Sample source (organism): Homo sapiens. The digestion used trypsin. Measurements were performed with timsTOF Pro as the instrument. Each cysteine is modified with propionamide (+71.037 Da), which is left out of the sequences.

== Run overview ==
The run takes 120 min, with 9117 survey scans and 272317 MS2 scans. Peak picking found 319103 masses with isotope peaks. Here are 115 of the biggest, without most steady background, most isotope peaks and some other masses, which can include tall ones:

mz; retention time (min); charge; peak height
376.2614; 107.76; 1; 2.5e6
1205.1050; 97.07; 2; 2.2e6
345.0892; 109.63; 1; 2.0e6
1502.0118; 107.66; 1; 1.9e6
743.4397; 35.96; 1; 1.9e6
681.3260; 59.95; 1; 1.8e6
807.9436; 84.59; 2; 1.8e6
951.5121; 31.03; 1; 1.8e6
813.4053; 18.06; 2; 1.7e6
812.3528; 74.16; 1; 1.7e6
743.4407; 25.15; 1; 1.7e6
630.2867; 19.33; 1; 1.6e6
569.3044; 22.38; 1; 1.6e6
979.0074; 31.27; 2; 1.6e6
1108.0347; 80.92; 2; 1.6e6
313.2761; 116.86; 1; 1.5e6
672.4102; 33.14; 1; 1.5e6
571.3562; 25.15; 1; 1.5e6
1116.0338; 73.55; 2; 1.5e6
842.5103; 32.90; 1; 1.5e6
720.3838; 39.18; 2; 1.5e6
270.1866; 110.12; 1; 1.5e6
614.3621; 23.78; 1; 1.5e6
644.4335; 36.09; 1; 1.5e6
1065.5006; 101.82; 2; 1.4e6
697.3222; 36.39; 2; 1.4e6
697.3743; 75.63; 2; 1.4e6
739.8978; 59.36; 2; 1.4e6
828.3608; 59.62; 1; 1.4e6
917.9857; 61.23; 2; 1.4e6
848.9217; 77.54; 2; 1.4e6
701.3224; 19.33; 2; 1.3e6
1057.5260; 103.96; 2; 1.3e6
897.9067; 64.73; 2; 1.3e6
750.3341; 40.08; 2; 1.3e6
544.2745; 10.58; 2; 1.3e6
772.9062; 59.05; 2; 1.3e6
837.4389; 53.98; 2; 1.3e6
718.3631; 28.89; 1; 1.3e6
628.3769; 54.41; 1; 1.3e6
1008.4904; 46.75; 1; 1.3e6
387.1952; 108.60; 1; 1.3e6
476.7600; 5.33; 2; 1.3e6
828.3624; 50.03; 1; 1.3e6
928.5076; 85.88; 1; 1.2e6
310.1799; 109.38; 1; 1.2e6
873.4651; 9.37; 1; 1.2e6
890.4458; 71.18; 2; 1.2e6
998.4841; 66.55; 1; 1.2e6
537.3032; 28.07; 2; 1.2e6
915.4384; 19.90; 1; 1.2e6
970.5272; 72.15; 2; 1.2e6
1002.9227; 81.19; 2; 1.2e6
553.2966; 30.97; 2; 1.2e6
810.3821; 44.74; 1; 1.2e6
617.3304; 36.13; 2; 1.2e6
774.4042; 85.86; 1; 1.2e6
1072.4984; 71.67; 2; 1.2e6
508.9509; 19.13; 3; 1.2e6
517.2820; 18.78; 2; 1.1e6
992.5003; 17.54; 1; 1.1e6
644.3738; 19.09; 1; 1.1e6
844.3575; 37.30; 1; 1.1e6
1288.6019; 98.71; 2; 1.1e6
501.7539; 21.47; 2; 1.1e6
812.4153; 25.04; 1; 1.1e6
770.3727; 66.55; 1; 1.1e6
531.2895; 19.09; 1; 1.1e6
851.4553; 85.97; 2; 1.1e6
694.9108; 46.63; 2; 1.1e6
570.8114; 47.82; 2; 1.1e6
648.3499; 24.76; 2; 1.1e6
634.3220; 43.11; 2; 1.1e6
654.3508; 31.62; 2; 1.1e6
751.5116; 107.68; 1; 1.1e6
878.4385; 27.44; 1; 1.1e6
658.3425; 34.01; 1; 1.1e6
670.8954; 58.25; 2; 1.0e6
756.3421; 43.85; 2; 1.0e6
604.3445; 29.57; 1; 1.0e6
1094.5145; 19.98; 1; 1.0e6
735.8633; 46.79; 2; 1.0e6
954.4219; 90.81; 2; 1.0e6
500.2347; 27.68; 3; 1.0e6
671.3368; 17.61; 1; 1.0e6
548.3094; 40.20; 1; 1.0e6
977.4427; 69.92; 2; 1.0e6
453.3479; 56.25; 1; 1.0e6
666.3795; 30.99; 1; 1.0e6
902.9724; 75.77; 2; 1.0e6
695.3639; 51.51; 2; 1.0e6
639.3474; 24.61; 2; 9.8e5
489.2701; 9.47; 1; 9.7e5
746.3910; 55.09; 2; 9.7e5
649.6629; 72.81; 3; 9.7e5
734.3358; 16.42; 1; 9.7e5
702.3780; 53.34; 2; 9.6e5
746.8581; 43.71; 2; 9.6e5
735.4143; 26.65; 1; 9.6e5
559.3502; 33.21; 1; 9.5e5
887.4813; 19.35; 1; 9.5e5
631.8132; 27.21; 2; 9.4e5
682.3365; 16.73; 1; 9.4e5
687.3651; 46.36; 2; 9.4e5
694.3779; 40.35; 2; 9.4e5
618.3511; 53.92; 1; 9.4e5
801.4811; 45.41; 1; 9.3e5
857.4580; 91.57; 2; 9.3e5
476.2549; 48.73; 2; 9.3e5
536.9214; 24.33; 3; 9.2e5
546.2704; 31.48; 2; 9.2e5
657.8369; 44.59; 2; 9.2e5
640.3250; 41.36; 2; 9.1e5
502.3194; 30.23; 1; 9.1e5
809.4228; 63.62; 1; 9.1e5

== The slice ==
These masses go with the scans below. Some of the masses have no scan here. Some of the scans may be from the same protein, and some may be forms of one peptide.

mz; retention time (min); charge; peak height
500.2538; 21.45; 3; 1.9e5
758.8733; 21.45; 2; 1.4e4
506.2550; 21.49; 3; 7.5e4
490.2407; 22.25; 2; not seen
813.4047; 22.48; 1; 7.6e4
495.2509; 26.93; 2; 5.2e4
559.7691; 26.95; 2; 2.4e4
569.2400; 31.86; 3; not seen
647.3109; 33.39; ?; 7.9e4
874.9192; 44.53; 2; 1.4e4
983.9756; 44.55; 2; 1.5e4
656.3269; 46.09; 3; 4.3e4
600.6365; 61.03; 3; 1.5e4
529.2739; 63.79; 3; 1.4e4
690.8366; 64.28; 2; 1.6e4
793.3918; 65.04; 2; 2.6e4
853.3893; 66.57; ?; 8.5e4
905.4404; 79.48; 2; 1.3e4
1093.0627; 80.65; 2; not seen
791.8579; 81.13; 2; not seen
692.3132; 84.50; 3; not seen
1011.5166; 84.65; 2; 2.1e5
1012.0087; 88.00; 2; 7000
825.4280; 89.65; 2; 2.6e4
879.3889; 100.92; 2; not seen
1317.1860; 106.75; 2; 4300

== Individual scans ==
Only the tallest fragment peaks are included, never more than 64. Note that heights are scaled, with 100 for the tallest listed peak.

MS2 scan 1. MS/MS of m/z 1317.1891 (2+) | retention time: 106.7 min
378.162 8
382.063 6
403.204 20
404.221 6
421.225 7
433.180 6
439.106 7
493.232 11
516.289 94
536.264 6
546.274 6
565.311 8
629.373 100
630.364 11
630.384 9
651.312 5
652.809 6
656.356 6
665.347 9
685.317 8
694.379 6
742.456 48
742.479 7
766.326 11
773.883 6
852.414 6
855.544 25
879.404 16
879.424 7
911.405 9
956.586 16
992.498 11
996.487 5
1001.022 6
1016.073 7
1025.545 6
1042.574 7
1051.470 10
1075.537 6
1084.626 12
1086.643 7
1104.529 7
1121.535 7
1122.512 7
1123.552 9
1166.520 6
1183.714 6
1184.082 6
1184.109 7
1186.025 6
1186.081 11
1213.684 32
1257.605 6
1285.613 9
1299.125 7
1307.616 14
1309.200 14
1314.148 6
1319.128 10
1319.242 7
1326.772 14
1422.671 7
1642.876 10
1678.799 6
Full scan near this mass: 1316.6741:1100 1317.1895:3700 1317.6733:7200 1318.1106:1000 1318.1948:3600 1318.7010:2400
Suggested sequence: YESLASDLLEWIEQTIIILNNR
Probability: 0.99
Other possibilities: -
Assignments:
y3 403.204
b4 493.232
y4 516.289
y5 629.373
y6 742.456
b7 766.326
y7 855.544
b8 879.404
y8 956.586
b9 992.498
b10 1121.535
y10 1213.684
b11 1307.616
y11 1326.772

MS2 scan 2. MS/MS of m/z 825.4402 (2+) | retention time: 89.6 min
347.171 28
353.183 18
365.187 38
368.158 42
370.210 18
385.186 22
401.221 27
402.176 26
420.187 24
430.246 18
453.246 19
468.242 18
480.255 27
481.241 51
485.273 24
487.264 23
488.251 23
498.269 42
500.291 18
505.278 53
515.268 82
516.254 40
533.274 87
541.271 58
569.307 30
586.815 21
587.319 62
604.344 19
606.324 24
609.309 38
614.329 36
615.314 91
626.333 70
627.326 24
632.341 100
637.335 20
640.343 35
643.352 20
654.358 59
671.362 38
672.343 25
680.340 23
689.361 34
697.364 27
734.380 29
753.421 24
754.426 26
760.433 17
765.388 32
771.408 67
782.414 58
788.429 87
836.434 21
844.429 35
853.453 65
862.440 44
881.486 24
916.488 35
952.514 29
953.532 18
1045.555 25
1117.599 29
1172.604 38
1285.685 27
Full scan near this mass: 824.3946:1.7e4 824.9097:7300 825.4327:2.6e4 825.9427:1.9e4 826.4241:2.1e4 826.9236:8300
Suggested sequence: FANSLVGVQQQLQAF
Probability: 0.99
Other possibilities: -
Assignments:
y3-H2O 347.171
int(QQL) 370.210
b4-H2O 402.176
b4 420.187
int(QQQL) 498.269
a5 505.278
b5 533.274
a6 604.344
y5 606.324
b6-H2O 614.329
b6-NH3 615.314
b6 632.341
b7 689.361
y6 734.380
a8 760.433
b8-NH3 771.408
b8 788.429
y7 862.440
b9 916.488
y10 1117.599
b11 1172.604
b12 1285.685

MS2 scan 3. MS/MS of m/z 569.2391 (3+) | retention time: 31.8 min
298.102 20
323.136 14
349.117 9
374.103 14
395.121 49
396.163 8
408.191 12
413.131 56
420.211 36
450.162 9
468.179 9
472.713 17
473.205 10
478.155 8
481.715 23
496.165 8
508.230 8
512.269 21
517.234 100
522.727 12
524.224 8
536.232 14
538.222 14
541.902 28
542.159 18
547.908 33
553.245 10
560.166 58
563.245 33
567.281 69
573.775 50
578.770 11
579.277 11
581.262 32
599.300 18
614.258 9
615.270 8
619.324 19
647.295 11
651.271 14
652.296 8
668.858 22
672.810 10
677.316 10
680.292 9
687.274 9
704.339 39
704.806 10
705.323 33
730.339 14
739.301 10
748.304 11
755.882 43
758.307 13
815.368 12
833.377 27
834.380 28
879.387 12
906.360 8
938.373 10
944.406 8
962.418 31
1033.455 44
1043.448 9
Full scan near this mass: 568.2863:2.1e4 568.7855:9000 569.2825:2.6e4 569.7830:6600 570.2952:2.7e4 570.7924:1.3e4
Suggested sequence: (pyro)-EGEDM(ox)IAEEHFGSEK
Probability: 0.75
Other possibilities: -
Assignments:
b3 298.102
b4-H2O 395.121
y7-H2O++ 408.191
b4 413.131
y4 420.211
y8-H2O++ 472.713
y8-NH3++ 473.205
y8++ 481.715
b5-CH4SO 496.165
y9-H2O++ 508.230
y9++ 517.234
b5-H2O 542.159
p-CH4SO+++ 547.908
b5 560.166
y5 567.281
y10++ 573.775
y11++ 647.295
y12-CH4SO++ 672.810
b7-CH4SO 680.292
y6 704.339
y12++ 704.806
y7-H2O 815.368
y7 833.377
y7 13C 834.380
b9-CH4SO 938.373
y8-H2O 944.406
y8 962.418
y9 1033.455

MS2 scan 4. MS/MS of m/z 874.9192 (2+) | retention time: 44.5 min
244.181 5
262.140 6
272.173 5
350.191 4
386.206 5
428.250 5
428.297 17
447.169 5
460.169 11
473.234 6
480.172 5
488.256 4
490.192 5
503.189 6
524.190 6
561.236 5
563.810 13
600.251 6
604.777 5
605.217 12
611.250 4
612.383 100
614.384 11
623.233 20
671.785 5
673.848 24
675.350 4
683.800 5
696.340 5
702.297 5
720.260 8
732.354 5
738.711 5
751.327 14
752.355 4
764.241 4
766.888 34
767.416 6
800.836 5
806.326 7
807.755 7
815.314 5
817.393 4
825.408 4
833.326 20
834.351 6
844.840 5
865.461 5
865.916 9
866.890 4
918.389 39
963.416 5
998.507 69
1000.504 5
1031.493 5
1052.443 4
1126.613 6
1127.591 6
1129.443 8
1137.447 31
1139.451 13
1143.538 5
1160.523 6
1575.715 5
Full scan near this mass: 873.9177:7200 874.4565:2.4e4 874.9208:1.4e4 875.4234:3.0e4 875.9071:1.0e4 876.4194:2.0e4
Suggested sequence: TDGEGYKPCDPQVIR
Probability: 0.90
Other possibilities: -
Assignments:
b5 460.169
y9++ 563.810
b6-H2O 605.217
y5 612.383
b6 623.233
y11++ 673.848
b7 751.327
y13++ 766.888
p-H2O++ 865.916
y8 998.507
y9 1126.613
b10 1137.447

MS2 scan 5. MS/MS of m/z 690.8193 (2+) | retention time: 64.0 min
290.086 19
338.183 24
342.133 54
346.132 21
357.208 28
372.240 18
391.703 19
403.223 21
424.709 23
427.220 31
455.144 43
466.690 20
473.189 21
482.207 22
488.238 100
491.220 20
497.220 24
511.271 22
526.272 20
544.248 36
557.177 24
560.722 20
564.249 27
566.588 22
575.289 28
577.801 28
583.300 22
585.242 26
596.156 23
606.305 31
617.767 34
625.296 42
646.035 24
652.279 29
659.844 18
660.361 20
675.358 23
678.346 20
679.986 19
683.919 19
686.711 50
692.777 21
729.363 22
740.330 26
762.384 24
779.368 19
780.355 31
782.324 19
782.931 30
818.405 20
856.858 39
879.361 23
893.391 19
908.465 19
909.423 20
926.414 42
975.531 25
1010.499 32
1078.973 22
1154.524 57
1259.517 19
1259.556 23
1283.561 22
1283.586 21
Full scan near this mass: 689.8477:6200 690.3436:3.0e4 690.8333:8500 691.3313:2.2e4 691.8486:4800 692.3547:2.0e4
Suggested sequence: PEDISVDHPDEK
Probability: 0.99
Other possibilities: -
Assignments:
b3 342.133
y4 488.238
b10-H2O++ 544.248
b11++ 617.767
y5 625.296
y6 740.330
b8 893.391
y8 926.414
y10 1154.524
y11 1283.586

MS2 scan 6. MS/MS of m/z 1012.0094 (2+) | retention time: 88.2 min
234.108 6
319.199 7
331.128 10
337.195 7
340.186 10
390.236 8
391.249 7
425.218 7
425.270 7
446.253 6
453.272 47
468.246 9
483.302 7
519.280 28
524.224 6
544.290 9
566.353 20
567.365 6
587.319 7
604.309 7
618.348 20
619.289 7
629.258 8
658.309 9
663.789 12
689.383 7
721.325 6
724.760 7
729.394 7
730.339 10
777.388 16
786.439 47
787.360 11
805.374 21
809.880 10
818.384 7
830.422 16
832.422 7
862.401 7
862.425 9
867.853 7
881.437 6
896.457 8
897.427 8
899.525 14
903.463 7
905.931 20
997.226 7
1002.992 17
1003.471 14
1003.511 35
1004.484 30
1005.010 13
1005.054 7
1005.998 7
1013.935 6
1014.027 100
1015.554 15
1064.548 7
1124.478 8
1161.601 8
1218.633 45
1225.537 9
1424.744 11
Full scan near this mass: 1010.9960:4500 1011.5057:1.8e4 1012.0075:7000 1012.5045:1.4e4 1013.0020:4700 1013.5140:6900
Suggested sequence: LVSQDN(deam)FGFDLPAVEAATK
Probability: 0.80
Other possibilities: LVSQ(deam)DNFGFDLPAVEAATK (0.20)
The site of the modification is ambiguous.
Assignments for the leading candidate:
y3 319.199
int(SQD) 331.128
y4 390.236
int(PAVEA) 468.246
y5 519.280
y6 618.348
b6 658.309
y7 689.383
y8 786.439
b7-H2O 787.360
b7 805.374
b8 862.401
y17-NH3++ 897.427
y9 899.525
y17++ 905.931
p-H2O++ 1002.992
b10 1124.478
y12 1218.633

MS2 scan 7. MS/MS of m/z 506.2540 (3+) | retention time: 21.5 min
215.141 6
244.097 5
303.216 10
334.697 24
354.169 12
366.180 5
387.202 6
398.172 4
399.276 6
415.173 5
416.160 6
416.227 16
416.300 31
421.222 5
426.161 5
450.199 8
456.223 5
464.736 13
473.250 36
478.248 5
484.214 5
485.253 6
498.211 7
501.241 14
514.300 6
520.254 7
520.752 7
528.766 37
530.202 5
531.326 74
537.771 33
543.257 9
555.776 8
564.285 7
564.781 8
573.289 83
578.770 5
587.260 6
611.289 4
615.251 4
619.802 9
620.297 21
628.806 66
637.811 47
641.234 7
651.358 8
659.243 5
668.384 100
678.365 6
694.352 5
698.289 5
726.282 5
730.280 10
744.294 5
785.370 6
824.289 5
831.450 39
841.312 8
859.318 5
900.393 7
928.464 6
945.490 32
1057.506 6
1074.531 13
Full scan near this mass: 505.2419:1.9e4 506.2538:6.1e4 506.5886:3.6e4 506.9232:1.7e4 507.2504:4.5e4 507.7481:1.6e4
Suggested sequence: ELEAENYHDIKR
Probability: 0.99
Other possibilities: -
Assignments:
a2 215.141
y2 303.216
y5++ 334.697
b3-H2O 354.169
int(HDI) 366.180
y3-NH3 399.276
int(NYH) 415.173
int(YHD) 416.160
y6++ 416.227
y3 416.300
y7-NH3++ 464.736
y7++ 473.250
y4-NH3 514.300
y8-H2O++ 528.766
int(NYHD) 530.202
y4 531.326
y8++ 537.771
y9-H2O++ 564.285
y9-NH3++ 564.781
y9++ 573.289
y10-H2O++ 628.806
y10++ 637.811
y5-NH3 651.358
y5 668.384
y11++ 694.352
y6 831.450
y7-NH3 928.464
y7 945.490
y8-NH3 1057.506
y8 1074.531
Likely also present: IDFHNPDR, charge 2, m/z 507.25; its peaks: y3 387.202, y4 501.241, y6 785.370, y7 900.393

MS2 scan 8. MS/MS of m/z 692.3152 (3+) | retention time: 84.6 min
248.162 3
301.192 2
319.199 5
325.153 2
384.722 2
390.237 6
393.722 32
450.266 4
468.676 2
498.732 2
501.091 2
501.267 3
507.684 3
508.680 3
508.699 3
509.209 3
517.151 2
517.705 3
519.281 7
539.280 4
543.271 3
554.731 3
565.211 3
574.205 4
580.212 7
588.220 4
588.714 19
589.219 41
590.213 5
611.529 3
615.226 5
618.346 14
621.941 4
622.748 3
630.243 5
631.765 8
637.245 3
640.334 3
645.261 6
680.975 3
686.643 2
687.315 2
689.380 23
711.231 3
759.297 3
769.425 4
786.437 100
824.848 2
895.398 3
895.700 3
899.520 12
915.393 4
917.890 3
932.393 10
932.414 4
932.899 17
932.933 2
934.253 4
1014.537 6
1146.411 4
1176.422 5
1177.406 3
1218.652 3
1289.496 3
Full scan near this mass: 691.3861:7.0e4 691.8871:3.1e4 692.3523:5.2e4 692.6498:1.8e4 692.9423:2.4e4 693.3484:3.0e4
Suggested sequence: LVSQDNFGFDLPAVEAATK, carrying an iron(III) ion in place of three protons (+52.911 Da) at an undetermined site
Probability: 0.90
Other possibilities: -
Assignments:
y2 248.162
y3-H2O 301.192
y3 319.199
y8-H2O++ 384.722
y4 390.237
y8++ 393.722
y9++ 450.266
y5-H2O 501.267
y5 519.281
int(PAVEAA) 539.280
y6 618.346
p-NH3+++ 686.643
y7 689.380
y8 786.437
y9 899.520
y10 1014.537
b10 1176.422
y12 1218.652
b11 1289.496

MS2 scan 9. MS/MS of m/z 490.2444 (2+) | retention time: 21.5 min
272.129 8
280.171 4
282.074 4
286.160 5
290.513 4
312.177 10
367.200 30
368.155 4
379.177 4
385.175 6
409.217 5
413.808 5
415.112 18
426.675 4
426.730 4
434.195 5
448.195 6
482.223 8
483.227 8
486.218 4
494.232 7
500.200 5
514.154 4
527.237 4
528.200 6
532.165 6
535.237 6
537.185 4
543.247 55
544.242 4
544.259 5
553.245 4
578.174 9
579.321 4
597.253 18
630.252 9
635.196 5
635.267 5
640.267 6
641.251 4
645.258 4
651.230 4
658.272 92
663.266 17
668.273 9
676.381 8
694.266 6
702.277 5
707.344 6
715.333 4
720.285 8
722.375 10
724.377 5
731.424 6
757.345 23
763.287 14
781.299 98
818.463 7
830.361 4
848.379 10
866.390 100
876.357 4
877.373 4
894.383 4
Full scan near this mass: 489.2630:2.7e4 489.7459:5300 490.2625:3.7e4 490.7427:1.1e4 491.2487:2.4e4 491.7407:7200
Suggested sequence: ILS(-h2o)SDDYGK
Probability: 0.45
Other possibilities: ILSS(-h2o)DDYGK (0.40)
The site of the modification is ambiguous.
Assignments for the leading candidate:
y3 367.200
y7-H2O++ 368.155
int(LS(-h2o)SD) 385.175
y4 482.223
y5 597.253
y8-H2O 848.379
y8 866.390

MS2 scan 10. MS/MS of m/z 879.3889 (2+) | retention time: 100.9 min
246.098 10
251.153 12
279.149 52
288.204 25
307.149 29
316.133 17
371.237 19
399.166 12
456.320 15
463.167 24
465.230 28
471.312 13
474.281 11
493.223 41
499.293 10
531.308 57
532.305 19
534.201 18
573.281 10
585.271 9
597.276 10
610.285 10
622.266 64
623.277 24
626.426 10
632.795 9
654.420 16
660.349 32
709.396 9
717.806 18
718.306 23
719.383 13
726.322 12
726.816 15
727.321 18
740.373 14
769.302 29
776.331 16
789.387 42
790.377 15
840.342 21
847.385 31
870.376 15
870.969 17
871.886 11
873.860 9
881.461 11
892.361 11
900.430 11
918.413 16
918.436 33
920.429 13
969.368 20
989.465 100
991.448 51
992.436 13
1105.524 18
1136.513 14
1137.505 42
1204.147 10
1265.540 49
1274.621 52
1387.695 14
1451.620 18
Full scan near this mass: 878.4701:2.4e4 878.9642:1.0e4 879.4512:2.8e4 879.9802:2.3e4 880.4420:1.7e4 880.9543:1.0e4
Suggested sequence: (fo)-FFWEMAEEEGWIR
Probability: 0.60
Other possibilities: -
Assignments:
y2 288.204
y3 474.281
y4 531.308
y5 660.349
y11++ 718.306
b5 769.302
y6 789.387
b6 840.342
p-H2O++ 870.376
y7-H2O 900.430
y7 918.436
b7 969.368
y8 989.465

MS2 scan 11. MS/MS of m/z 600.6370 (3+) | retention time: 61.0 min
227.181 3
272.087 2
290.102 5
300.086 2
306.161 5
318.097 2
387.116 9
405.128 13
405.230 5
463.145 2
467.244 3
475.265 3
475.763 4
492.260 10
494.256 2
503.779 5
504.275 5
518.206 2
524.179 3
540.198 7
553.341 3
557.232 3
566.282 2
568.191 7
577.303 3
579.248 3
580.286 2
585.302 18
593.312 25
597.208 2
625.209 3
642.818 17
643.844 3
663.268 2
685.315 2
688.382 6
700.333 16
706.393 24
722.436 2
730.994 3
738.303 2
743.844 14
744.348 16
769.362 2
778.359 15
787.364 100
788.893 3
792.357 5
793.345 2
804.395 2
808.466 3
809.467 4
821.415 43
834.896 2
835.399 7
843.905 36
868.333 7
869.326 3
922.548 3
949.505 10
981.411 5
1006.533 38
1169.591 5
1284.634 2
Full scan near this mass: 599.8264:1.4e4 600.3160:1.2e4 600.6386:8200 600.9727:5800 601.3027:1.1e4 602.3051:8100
Suggested sequence: ILSSDDYGKDLTSVMR
Probability: 0.99
Other possibilities: -
Assignments:
y2 306.161
int(SSDD) 405.128
y3 405.230
y8++ 475.265
y4 492.260
y9++ 503.779
y10++ 585.302
y5 593.312
y11++ 642.818
y6-H2O 688.382
y12++ 700.333
y6 706.393
y13++ 743.844
y13++ 13C 744.348
y14-H2O++ 778.359
y14++ 787.364
y7-NH3 804.395
y7 821.415
y15-H2O++ 834.896
y15-NH3++ 835.399
y15++ 843.905
y8 949.505
y9 1006.533
y10 1169.591
y11 1284.634

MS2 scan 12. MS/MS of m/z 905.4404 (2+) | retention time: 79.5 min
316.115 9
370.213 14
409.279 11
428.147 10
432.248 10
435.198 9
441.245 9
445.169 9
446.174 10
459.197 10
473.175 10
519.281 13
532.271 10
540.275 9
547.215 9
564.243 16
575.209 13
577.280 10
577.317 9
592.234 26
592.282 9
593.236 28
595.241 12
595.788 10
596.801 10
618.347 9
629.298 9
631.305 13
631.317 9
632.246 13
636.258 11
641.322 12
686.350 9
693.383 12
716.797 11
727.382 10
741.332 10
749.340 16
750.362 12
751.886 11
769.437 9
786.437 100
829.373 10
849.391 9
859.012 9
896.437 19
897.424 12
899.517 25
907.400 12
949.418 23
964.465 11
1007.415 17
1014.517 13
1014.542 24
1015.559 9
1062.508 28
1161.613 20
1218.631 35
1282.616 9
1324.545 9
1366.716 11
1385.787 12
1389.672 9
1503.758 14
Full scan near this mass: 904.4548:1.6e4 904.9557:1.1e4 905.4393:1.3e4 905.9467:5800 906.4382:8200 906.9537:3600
Against scan 8, the neutral mass is about 265.06 Da lighter. The peaks in common include scan 8's y5, y6, y8, y9, y10 and y12.
Suggested sequence: SQDNFGFDLPAVEAATK
Probability: 0.99
Other possibilities: -
Assignments:
b4-NH3 428.147
b4 445.169
y5 519.281
a5 564.243
b5-NH3 575.209
b5 592.234
y6 618.347
y8 786.437
p-H2O++ 896.437
y9 899.517
b9-NH3 1007.415
y10 1014.542
y11 1161.613
y12 1218.631

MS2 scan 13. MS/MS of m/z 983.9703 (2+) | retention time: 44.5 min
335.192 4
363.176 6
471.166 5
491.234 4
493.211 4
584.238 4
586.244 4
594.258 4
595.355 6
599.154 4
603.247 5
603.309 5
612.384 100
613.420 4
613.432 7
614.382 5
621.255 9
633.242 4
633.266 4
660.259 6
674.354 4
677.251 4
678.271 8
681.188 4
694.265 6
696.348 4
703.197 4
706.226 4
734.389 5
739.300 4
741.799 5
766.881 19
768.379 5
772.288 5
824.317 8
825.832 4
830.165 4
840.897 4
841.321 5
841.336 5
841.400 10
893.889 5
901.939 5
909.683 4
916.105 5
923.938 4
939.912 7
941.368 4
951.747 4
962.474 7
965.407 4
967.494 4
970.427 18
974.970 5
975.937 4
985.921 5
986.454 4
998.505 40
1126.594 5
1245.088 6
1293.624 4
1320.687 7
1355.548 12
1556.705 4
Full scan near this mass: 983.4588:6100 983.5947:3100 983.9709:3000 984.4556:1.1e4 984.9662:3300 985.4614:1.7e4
Against scan 4, this peptide measures about 218.10 Da heavier. Shared peaks include scan 4's y5, y8, y9 and y13++. Moved by the same mass: that scan's b5 to 678.271 (b7 here), b6 to 841.336 (b8 here), b10 to 1355.548 (b12 here).
Suggested sequence: FATDGEGYKPCDPQVIR
Probability: 0.90
Other possibilities: -
Assignments:
y5-NH3 595.355
b6-H2O 603.247
y5 612.384
b6 621.255
b7-H2O 660.259
b7 678.271
y13++ 766.881
b8 841.336
y16-NH3++ 901.939
p-H2O++ 974.970
y8 998.505
y9 1126.594
b12 1355.548

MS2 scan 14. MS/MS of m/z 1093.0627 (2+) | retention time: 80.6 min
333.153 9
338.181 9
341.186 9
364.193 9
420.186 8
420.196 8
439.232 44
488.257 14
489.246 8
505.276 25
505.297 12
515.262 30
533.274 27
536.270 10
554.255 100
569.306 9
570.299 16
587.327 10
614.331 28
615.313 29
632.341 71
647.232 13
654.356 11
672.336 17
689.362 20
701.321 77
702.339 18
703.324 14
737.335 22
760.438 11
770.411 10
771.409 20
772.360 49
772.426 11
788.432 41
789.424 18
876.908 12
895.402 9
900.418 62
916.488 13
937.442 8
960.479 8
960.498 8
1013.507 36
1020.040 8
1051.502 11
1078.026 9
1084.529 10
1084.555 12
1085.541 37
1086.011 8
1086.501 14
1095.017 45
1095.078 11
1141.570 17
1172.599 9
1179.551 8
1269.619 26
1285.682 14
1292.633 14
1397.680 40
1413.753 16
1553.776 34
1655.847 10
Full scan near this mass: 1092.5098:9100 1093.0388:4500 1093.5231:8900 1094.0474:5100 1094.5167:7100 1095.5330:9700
Against scan 2, this peptide measures about 535.24 Da heavier. Shared peaks include that scan's b4, b5, b6, b7, b8, b9, b11 and b12. Shifted by that mass: scan 2's y5 to 1141.570 (y9 here), y6 to 1269.619 (y10 here), y7 to 1397.680 (y11 here).
Suggested sequence: FANSLVGVQQQLQAFN(deam)TYR
Probability: 0.99
Other possibilities: -
Assignments:
b3 333.153
y2 338.181
b4 420.186
y3 439.232
a5 505.276
b5-H2O 515.262
b5 533.274
y4 554.255
b6-H2O 614.331
b6-NH3 615.313
b6 632.341
b7-NH3 672.336
b7 689.362
y5 701.321
a8 760.438
b8-H2O 770.411
b8-NH3 771.409
y6 772.360
b8 788.432
y7 900.418
b9 916.488
y8 1013.507
p-NH3++ 1084.555
y9 1141.570
b11 1172.599
y10 1269.619
b12 1285.682
y11 1397.680
b13 1413.753
y13 1553.776

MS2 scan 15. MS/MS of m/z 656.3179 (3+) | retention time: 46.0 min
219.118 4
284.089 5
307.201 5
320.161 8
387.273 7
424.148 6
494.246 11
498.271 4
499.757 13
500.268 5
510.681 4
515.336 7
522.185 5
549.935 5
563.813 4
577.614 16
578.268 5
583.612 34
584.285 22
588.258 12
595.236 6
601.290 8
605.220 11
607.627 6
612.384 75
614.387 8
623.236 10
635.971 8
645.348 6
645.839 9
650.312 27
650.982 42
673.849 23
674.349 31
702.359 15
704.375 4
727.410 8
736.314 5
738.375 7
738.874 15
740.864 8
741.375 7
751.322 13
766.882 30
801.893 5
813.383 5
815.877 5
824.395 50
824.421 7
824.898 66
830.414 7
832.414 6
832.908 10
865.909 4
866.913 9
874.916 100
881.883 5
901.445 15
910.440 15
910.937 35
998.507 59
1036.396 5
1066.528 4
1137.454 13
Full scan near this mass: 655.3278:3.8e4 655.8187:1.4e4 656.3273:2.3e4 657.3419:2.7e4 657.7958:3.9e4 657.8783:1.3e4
Same neutral mass as scan 13, at another charge, but 2 min later. The peaks in common include scan 13's y5, y8 and y13++.
Suggested sequence: FATDGEGYKPCDPQVIR
Probability: 0.99
Other possibilities: -
Assignments:
b3 320.161
y3 387.273
y8++ 499.757
y4 515.336
y14+++ 549.935
y9++ 563.813
y15+++ 583.612
y5 612.384
y10++ 645.348
p-H2O+++ 650.312
y11++ 673.849
y11++ 13C 674.349
y6 727.410
y12++ 738.375
y13++ 766.882
y14-NH3++ 815.877
y14++ 824.395
y14++ 13C 824.898
y15-H2O++ 865.909
y15++ 874.916
y7 901.445
y16++ 910.440
y8 998.507

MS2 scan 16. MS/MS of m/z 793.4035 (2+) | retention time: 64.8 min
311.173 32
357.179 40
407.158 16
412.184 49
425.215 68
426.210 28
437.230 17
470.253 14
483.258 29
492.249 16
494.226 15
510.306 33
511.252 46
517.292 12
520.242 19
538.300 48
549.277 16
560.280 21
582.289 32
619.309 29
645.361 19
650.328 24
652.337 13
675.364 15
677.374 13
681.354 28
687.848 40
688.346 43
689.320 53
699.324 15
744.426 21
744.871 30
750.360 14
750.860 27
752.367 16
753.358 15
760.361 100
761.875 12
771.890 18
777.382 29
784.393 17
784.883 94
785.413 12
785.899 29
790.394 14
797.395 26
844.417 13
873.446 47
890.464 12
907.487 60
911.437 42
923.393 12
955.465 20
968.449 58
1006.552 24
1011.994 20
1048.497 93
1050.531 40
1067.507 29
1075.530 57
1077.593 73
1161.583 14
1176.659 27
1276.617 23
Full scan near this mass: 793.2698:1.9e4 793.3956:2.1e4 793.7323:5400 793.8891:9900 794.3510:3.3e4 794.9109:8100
Suggested sequence: PNVNIHNFTTSWR
Probability: 0.99
Other possibilities: -
Assignments:
b3 311.173
b4 425.215
a5 510.306
b5 538.300
y4 549.277
y5 650.328
b6 675.364
y11++ 687.848
y11++ 13C 688.346
y12++ 744.871
p-H2O++ 784.393
p-NH3++ 784.883
y6 797.395
y7 911.437
y8 1048.497
y9 1161.583

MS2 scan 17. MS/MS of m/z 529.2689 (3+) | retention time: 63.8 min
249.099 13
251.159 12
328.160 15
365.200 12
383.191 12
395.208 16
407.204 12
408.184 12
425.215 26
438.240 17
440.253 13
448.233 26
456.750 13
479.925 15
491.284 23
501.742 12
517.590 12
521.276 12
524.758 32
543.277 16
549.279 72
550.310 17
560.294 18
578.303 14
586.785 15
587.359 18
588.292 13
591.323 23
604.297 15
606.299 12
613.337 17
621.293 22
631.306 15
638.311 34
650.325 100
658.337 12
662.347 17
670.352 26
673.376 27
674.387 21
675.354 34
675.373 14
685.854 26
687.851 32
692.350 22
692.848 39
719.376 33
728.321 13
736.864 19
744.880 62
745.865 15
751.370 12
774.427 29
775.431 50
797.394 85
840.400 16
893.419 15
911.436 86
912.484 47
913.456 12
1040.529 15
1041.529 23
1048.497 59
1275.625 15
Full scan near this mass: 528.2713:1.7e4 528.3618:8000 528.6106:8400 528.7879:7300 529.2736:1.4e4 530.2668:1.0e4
The same neutral mass as scan 16, at another charge. The peaks in common include scan 16's b6, y4, y5, y6, y7, y8, y11++ and y12++.
Suggested sequence: PNVNIHNFTTSWR
Probability: 0.99
Other possibilities: -
Assignments:
int(NVN) 328.160
b7++ 395.208
b4-H2O 407.204
b4-NH3 408.184
b4 425.215
y3 448.233
b5-NH3 521.276
y8++ 524.758
y4 549.279
b11-H2O++ 604.297
y10++ 638.311
y5 650.325
b6-NH3 658.337
b6 675.354
y11++ 687.851
y12++ 744.880
y6 797.394
y7-H2O 893.419
y7 911.436
y8 1048.497
y10 1275.625

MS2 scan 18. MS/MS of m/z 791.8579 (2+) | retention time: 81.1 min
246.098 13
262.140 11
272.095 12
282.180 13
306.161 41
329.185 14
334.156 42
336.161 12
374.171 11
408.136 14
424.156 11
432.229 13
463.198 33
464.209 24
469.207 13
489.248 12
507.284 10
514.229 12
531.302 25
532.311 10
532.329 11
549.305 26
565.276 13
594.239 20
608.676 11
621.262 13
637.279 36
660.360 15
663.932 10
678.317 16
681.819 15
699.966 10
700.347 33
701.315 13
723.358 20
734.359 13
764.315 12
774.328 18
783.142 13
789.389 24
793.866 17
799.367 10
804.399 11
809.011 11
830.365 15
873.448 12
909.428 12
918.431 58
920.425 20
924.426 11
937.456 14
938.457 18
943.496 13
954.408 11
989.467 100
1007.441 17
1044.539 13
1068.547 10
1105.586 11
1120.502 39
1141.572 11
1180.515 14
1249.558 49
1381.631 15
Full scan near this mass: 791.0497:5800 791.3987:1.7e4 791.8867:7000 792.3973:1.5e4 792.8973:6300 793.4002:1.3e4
Suggested sequence: FWEMAEEEGWIR
Probability: 0.99
Other possibilities: -
Assignments:
a2 306.161
b2 334.156
b3 463.198
y4 531.302
b4 594.239
y6 789.389
y7 918.431
y8 989.467
y9 1120.502
y10 1249.558

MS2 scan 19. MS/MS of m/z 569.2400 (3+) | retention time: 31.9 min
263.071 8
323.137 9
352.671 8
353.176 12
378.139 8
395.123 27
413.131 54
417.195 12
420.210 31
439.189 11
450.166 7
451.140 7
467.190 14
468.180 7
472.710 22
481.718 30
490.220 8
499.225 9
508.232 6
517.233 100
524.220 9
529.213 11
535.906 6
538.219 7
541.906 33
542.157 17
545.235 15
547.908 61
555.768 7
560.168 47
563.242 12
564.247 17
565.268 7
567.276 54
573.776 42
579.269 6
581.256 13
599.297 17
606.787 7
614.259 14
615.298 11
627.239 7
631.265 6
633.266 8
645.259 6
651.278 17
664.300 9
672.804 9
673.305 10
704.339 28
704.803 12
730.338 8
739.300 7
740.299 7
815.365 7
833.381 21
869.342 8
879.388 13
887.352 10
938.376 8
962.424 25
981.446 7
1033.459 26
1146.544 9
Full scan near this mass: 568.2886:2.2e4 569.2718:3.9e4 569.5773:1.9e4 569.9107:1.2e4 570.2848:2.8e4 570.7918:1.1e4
Suggested sequence: EGE(-h2o)DM(ox)IAEEHFGSEK
Probability: 0.40
Other possibilities: E(-h2o)GEDM(ox)IAEEHFGSEK (0.40)
The site of the modification is ambiguous.
Assignments for the leading candidate:
int(DM(ox)) 263.071
y6++ 352.671
b4-H2O 395.123
b4 413.131
y7++ 417.195
y4 420.210
int(AEEH) 467.190
y8-H2O++ 472.710
y8++ 481.718
y9-H2O++ 508.232
y9++ 517.233
b5-H2O 542.157
p-CH4SO+++ 547.908
b5 560.168
p-H2O+++ 563.242
y10-NH3++ 565.268
y5 567.276
y10++ 573.776
y12-CH4SO++ 672.804
y12-CH4SO++ 13C 673.305
y6 704.339
y12++ 704.803
y7-H2O 815.365
y7 833.381
b9-CH4SO 938.376
y8 962.424
y9 1033.459
y10 1146.544

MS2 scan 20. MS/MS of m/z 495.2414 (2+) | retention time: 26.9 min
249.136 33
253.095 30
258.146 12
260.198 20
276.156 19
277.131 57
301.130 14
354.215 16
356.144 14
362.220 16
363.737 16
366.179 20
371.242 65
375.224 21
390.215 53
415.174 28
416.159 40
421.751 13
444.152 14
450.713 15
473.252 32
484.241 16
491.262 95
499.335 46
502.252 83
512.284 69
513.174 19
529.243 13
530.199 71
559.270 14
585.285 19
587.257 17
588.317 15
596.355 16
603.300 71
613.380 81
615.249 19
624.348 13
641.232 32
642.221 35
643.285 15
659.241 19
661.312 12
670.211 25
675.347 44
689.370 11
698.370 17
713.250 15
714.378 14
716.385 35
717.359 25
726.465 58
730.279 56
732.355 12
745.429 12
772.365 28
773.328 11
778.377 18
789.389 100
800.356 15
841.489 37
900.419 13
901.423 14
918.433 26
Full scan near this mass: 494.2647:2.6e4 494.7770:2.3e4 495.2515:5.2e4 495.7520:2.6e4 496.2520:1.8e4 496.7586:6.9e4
Suggested sequence: AENYHDIK
Probability: 0.99
Other possibilities: -
Assignments:
y2 260.198
int(HDI) 366.179
y3 375.224
int(NYH) 415.174
int(YHD) 416.159
y7-H2O++ 450.713
y4 512.284
int(YHDI) 529.243
int(NYHD) 530.199
a5 587.257
b5 615.249
y5 675.347
b6-NH3 713.250
b6 730.279
y6-NH3 772.365
y6 789.389
y7-H2O 900.419
y7-H2O 13C 901.423
y7 918.433

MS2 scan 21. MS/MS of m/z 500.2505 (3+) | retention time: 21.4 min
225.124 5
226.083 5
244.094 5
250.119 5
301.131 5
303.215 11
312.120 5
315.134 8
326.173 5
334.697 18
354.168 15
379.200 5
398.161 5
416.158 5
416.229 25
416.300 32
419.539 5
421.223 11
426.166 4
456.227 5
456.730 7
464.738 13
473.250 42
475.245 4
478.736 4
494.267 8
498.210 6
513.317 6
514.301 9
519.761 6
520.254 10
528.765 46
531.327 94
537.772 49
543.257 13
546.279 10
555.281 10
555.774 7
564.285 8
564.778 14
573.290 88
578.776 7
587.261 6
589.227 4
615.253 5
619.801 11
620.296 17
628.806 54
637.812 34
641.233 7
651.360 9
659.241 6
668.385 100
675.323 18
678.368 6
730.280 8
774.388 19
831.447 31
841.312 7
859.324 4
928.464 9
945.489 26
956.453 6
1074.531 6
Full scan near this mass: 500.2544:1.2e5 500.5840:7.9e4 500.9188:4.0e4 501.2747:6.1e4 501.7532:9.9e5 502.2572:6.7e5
Against scan 7, this peptide measures about 18.01 Da lighter. Recurring here: that scan's y6, y6++, y7, y7++, y8, y8++, y9++ and y10++.
Suggested sequence: (pyro)-ELEAENYHDIKR
Probability: 0.75
Other possibilities: -
Assignments:
b2 225.124
int(EN-H2O) 226.083
int(EN) 244.094
int(YH) 301.131
y2 303.215
int(AEN) 315.134
a3 326.173
y5++ 334.697
b3 354.168
int(YHD) 416.158
y6++ 416.229
y3 416.300
y7-NH3++ 464.738
y7++ 473.250
y4-H2O 513.317
y4-NH3 514.301
y8-H2O++ 528.765
y4 531.327
y8++ 537.772
y9-H2O++ 564.285
y9-NH3++ 564.778
y9++ 573.290
y10-H2O++ 628.806
y10++ 637.812
y5-NH3 651.360
y5 668.385
y6 831.447
y7-NH3 928.464
y7 945.489
y8 1074.531

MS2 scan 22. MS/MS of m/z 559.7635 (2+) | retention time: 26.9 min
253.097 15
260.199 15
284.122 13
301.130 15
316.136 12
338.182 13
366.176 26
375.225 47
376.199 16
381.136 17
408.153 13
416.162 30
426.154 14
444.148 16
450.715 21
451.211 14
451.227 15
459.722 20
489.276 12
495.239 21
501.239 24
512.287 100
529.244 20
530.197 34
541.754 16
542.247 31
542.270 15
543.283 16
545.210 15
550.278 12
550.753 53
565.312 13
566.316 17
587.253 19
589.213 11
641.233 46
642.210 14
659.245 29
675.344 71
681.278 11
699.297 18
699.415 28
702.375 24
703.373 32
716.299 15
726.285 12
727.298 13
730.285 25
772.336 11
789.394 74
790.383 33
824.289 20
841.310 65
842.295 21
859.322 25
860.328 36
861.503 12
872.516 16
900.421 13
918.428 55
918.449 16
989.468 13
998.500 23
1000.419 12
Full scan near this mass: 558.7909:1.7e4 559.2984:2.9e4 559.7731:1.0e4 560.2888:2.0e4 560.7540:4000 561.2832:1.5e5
Compared with scan 20, this peptide measures about 129.04 Da heavier. The two peak together, so the shorter may have broken off the longer in the ion source. Recurring here: that scan's y2, y3, y4, y5, y6 and y7. Shifted by that mass: scan 20's b6 to 859.322 (b7 here).
Suggested sequence: EAENYHDIK
Probability: 0.99
Other possibilities: -
Assignments:
y2 260.199
int(YH) 301.130
y5++ 338.182
int(HDI) 366.176
y3 375.225
b4-H2O 426.154
y7-H2O++ 450.715
y7-NH3++ 451.211
y7++ 459.722
y8++ 495.239
y4 512.287
int(YHDI) 529.244
int(NYHD) 530.197
p-H2O++ 550.753
y5 675.344
b6-H2O 726.285
y6 789.394
b7-H2O 841.310
b7-NH3 842.295
b7 859.322
y7-H2O 900.421
y7 918.428
y8 989.468

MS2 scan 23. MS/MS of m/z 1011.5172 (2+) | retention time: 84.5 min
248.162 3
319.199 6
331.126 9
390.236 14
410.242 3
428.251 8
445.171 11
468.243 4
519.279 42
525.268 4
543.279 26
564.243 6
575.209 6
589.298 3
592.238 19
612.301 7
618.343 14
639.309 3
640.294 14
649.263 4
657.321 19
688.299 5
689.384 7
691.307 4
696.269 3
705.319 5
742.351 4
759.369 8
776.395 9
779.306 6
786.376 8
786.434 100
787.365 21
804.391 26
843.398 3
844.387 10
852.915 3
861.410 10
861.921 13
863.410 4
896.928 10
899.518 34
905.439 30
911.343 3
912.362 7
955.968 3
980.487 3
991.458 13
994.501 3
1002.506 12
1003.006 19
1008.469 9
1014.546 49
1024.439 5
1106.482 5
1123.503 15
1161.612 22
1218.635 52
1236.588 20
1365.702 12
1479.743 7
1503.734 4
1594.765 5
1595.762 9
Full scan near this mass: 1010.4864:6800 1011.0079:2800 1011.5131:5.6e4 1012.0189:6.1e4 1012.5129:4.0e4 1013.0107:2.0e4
Relative to scan 8, this peptide measures about 52.90 Da lighter. The peaks in common include scan 8's y4, y5, y6, y7, y8, y9, y10 and y12. Shifted by that mass: scan 8's b10 to 1123.503, b11 to 1236.588.
Suggested sequence: LVSQDNFGFDLPAVEAATK
Probability: 0.99
Other possibilities: -
Assignments:
y2 248.162
y3 319.199
int(SQD) 331.126
y4 390.236
b4-H2O 410.242
b4 428.251
int(SQDN) 445.171
int(PAVEA) 468.243
y5 519.279
b5-H2O 525.268
b5 543.279
y6 618.343
b6-H2O 639.309
b6-NH3 640.294
b6 657.321
y7 689.384
a7 776.395
b7-H2O 786.376
y8 786.434
b7-NH3 787.365
b7 804.391
b8-H2O 843.398
b8-NH3 844.387
y16-H2O++ 852.915
b8 861.410
y16++ 861.921
y17-NH3++ 896.928
y9 899.518
y17++ 905.439
a9 980.487
b9-NH3 991.458
p-H2O++ 1002.506
p-NH3++ 1003.006
b9 1008.469
y10 1014.546
b10-NH3 1106.482
b10 1123.503
y11 1161.612
y12 1218.635
b11 1236.588
y13 1365.702
y14 1479.743
b14 1503.734
y15 1594.765
y15 13C 1595.762

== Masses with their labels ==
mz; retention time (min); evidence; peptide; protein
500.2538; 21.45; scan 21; (pyro)-ELEAENYHDIKR (uncertain); SPTBN1, if the peptide is right
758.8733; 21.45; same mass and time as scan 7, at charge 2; ELEAENYHDIKR; SPTBN1
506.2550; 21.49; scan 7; ELEAENYHDIKR; SPTBN1
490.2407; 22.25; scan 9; ILS(-h2o)SDDYGK (site uncertain); SPTBN1
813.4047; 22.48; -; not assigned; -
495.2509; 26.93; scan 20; AENYHDIK; SPTBN1
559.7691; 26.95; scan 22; EAENYHDIK; SPTBN1
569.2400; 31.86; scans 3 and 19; (pyro)-EGEDM(ox)IAEEHFGSEK (uncertain); SPTBN1, if the peptide is right
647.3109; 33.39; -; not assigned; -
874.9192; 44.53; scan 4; TDGEGYKPCDPQVIR; SPTBN1
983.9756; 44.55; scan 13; FATDGEGYKPCDPQVIR; SPTBN1
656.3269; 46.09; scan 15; FATDGEGYKPCDPQVIR; SPTBN1
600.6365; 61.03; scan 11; ILSSDDYGKDLTSVMR; SPTBN1
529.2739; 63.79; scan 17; PNVNIHNFTTSWR; SPTBN1
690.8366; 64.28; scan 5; PEDISVDHPDEK; SPTBN1
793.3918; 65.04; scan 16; PNVNIHNFTTSWR; SPTBN1
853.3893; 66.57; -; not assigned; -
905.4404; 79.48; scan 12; SQDNFGFDLPAVEAATK; SPTBN1
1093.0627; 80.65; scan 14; FANSLVGVQQQLQAFN(deam)TYR; SPTBN1
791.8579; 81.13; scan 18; FWEMAEEEGWIR; SPTBN1
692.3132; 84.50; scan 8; LVSQDNFGFDLPAVEAATK with an iron(III) ion in place of three protons (+52.911 Da); the site is not settled; SPTBN1
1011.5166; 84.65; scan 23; LVSQDNFGFDLPAVEAATK; SPTBN1
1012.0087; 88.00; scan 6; LVSQDN(deam)FGFDLPAVEAATK (site uncertain); SPTBN1
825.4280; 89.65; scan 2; FANSLVGVQQQLQAF; SPTBN1
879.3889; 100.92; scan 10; (fo)-FFWEMAEEEGWIR (uncertain); SPTBN1, if the peptide is right
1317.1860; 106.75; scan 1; YESLASDLLEWIEQTIIILNNR; SPTBN1

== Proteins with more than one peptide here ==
- Scans 1, 2, 4, 5, 6, 7, 8, 9, 11, 12, 13, 14, 15, 16, 17, 18, 19, 20, 22 and 23: 16 peptides of Spectrin beta chain, non-erythrocytic 1 (SPTBN1, Q01082). These scans cover residues 191-203, 253-264, 307-328, 330-348, 444-462, 487-498, 594-610, 644-655, 660-675 and 700-714 of its 2364 residues. Scans 3, 10 and 21 may belong here too.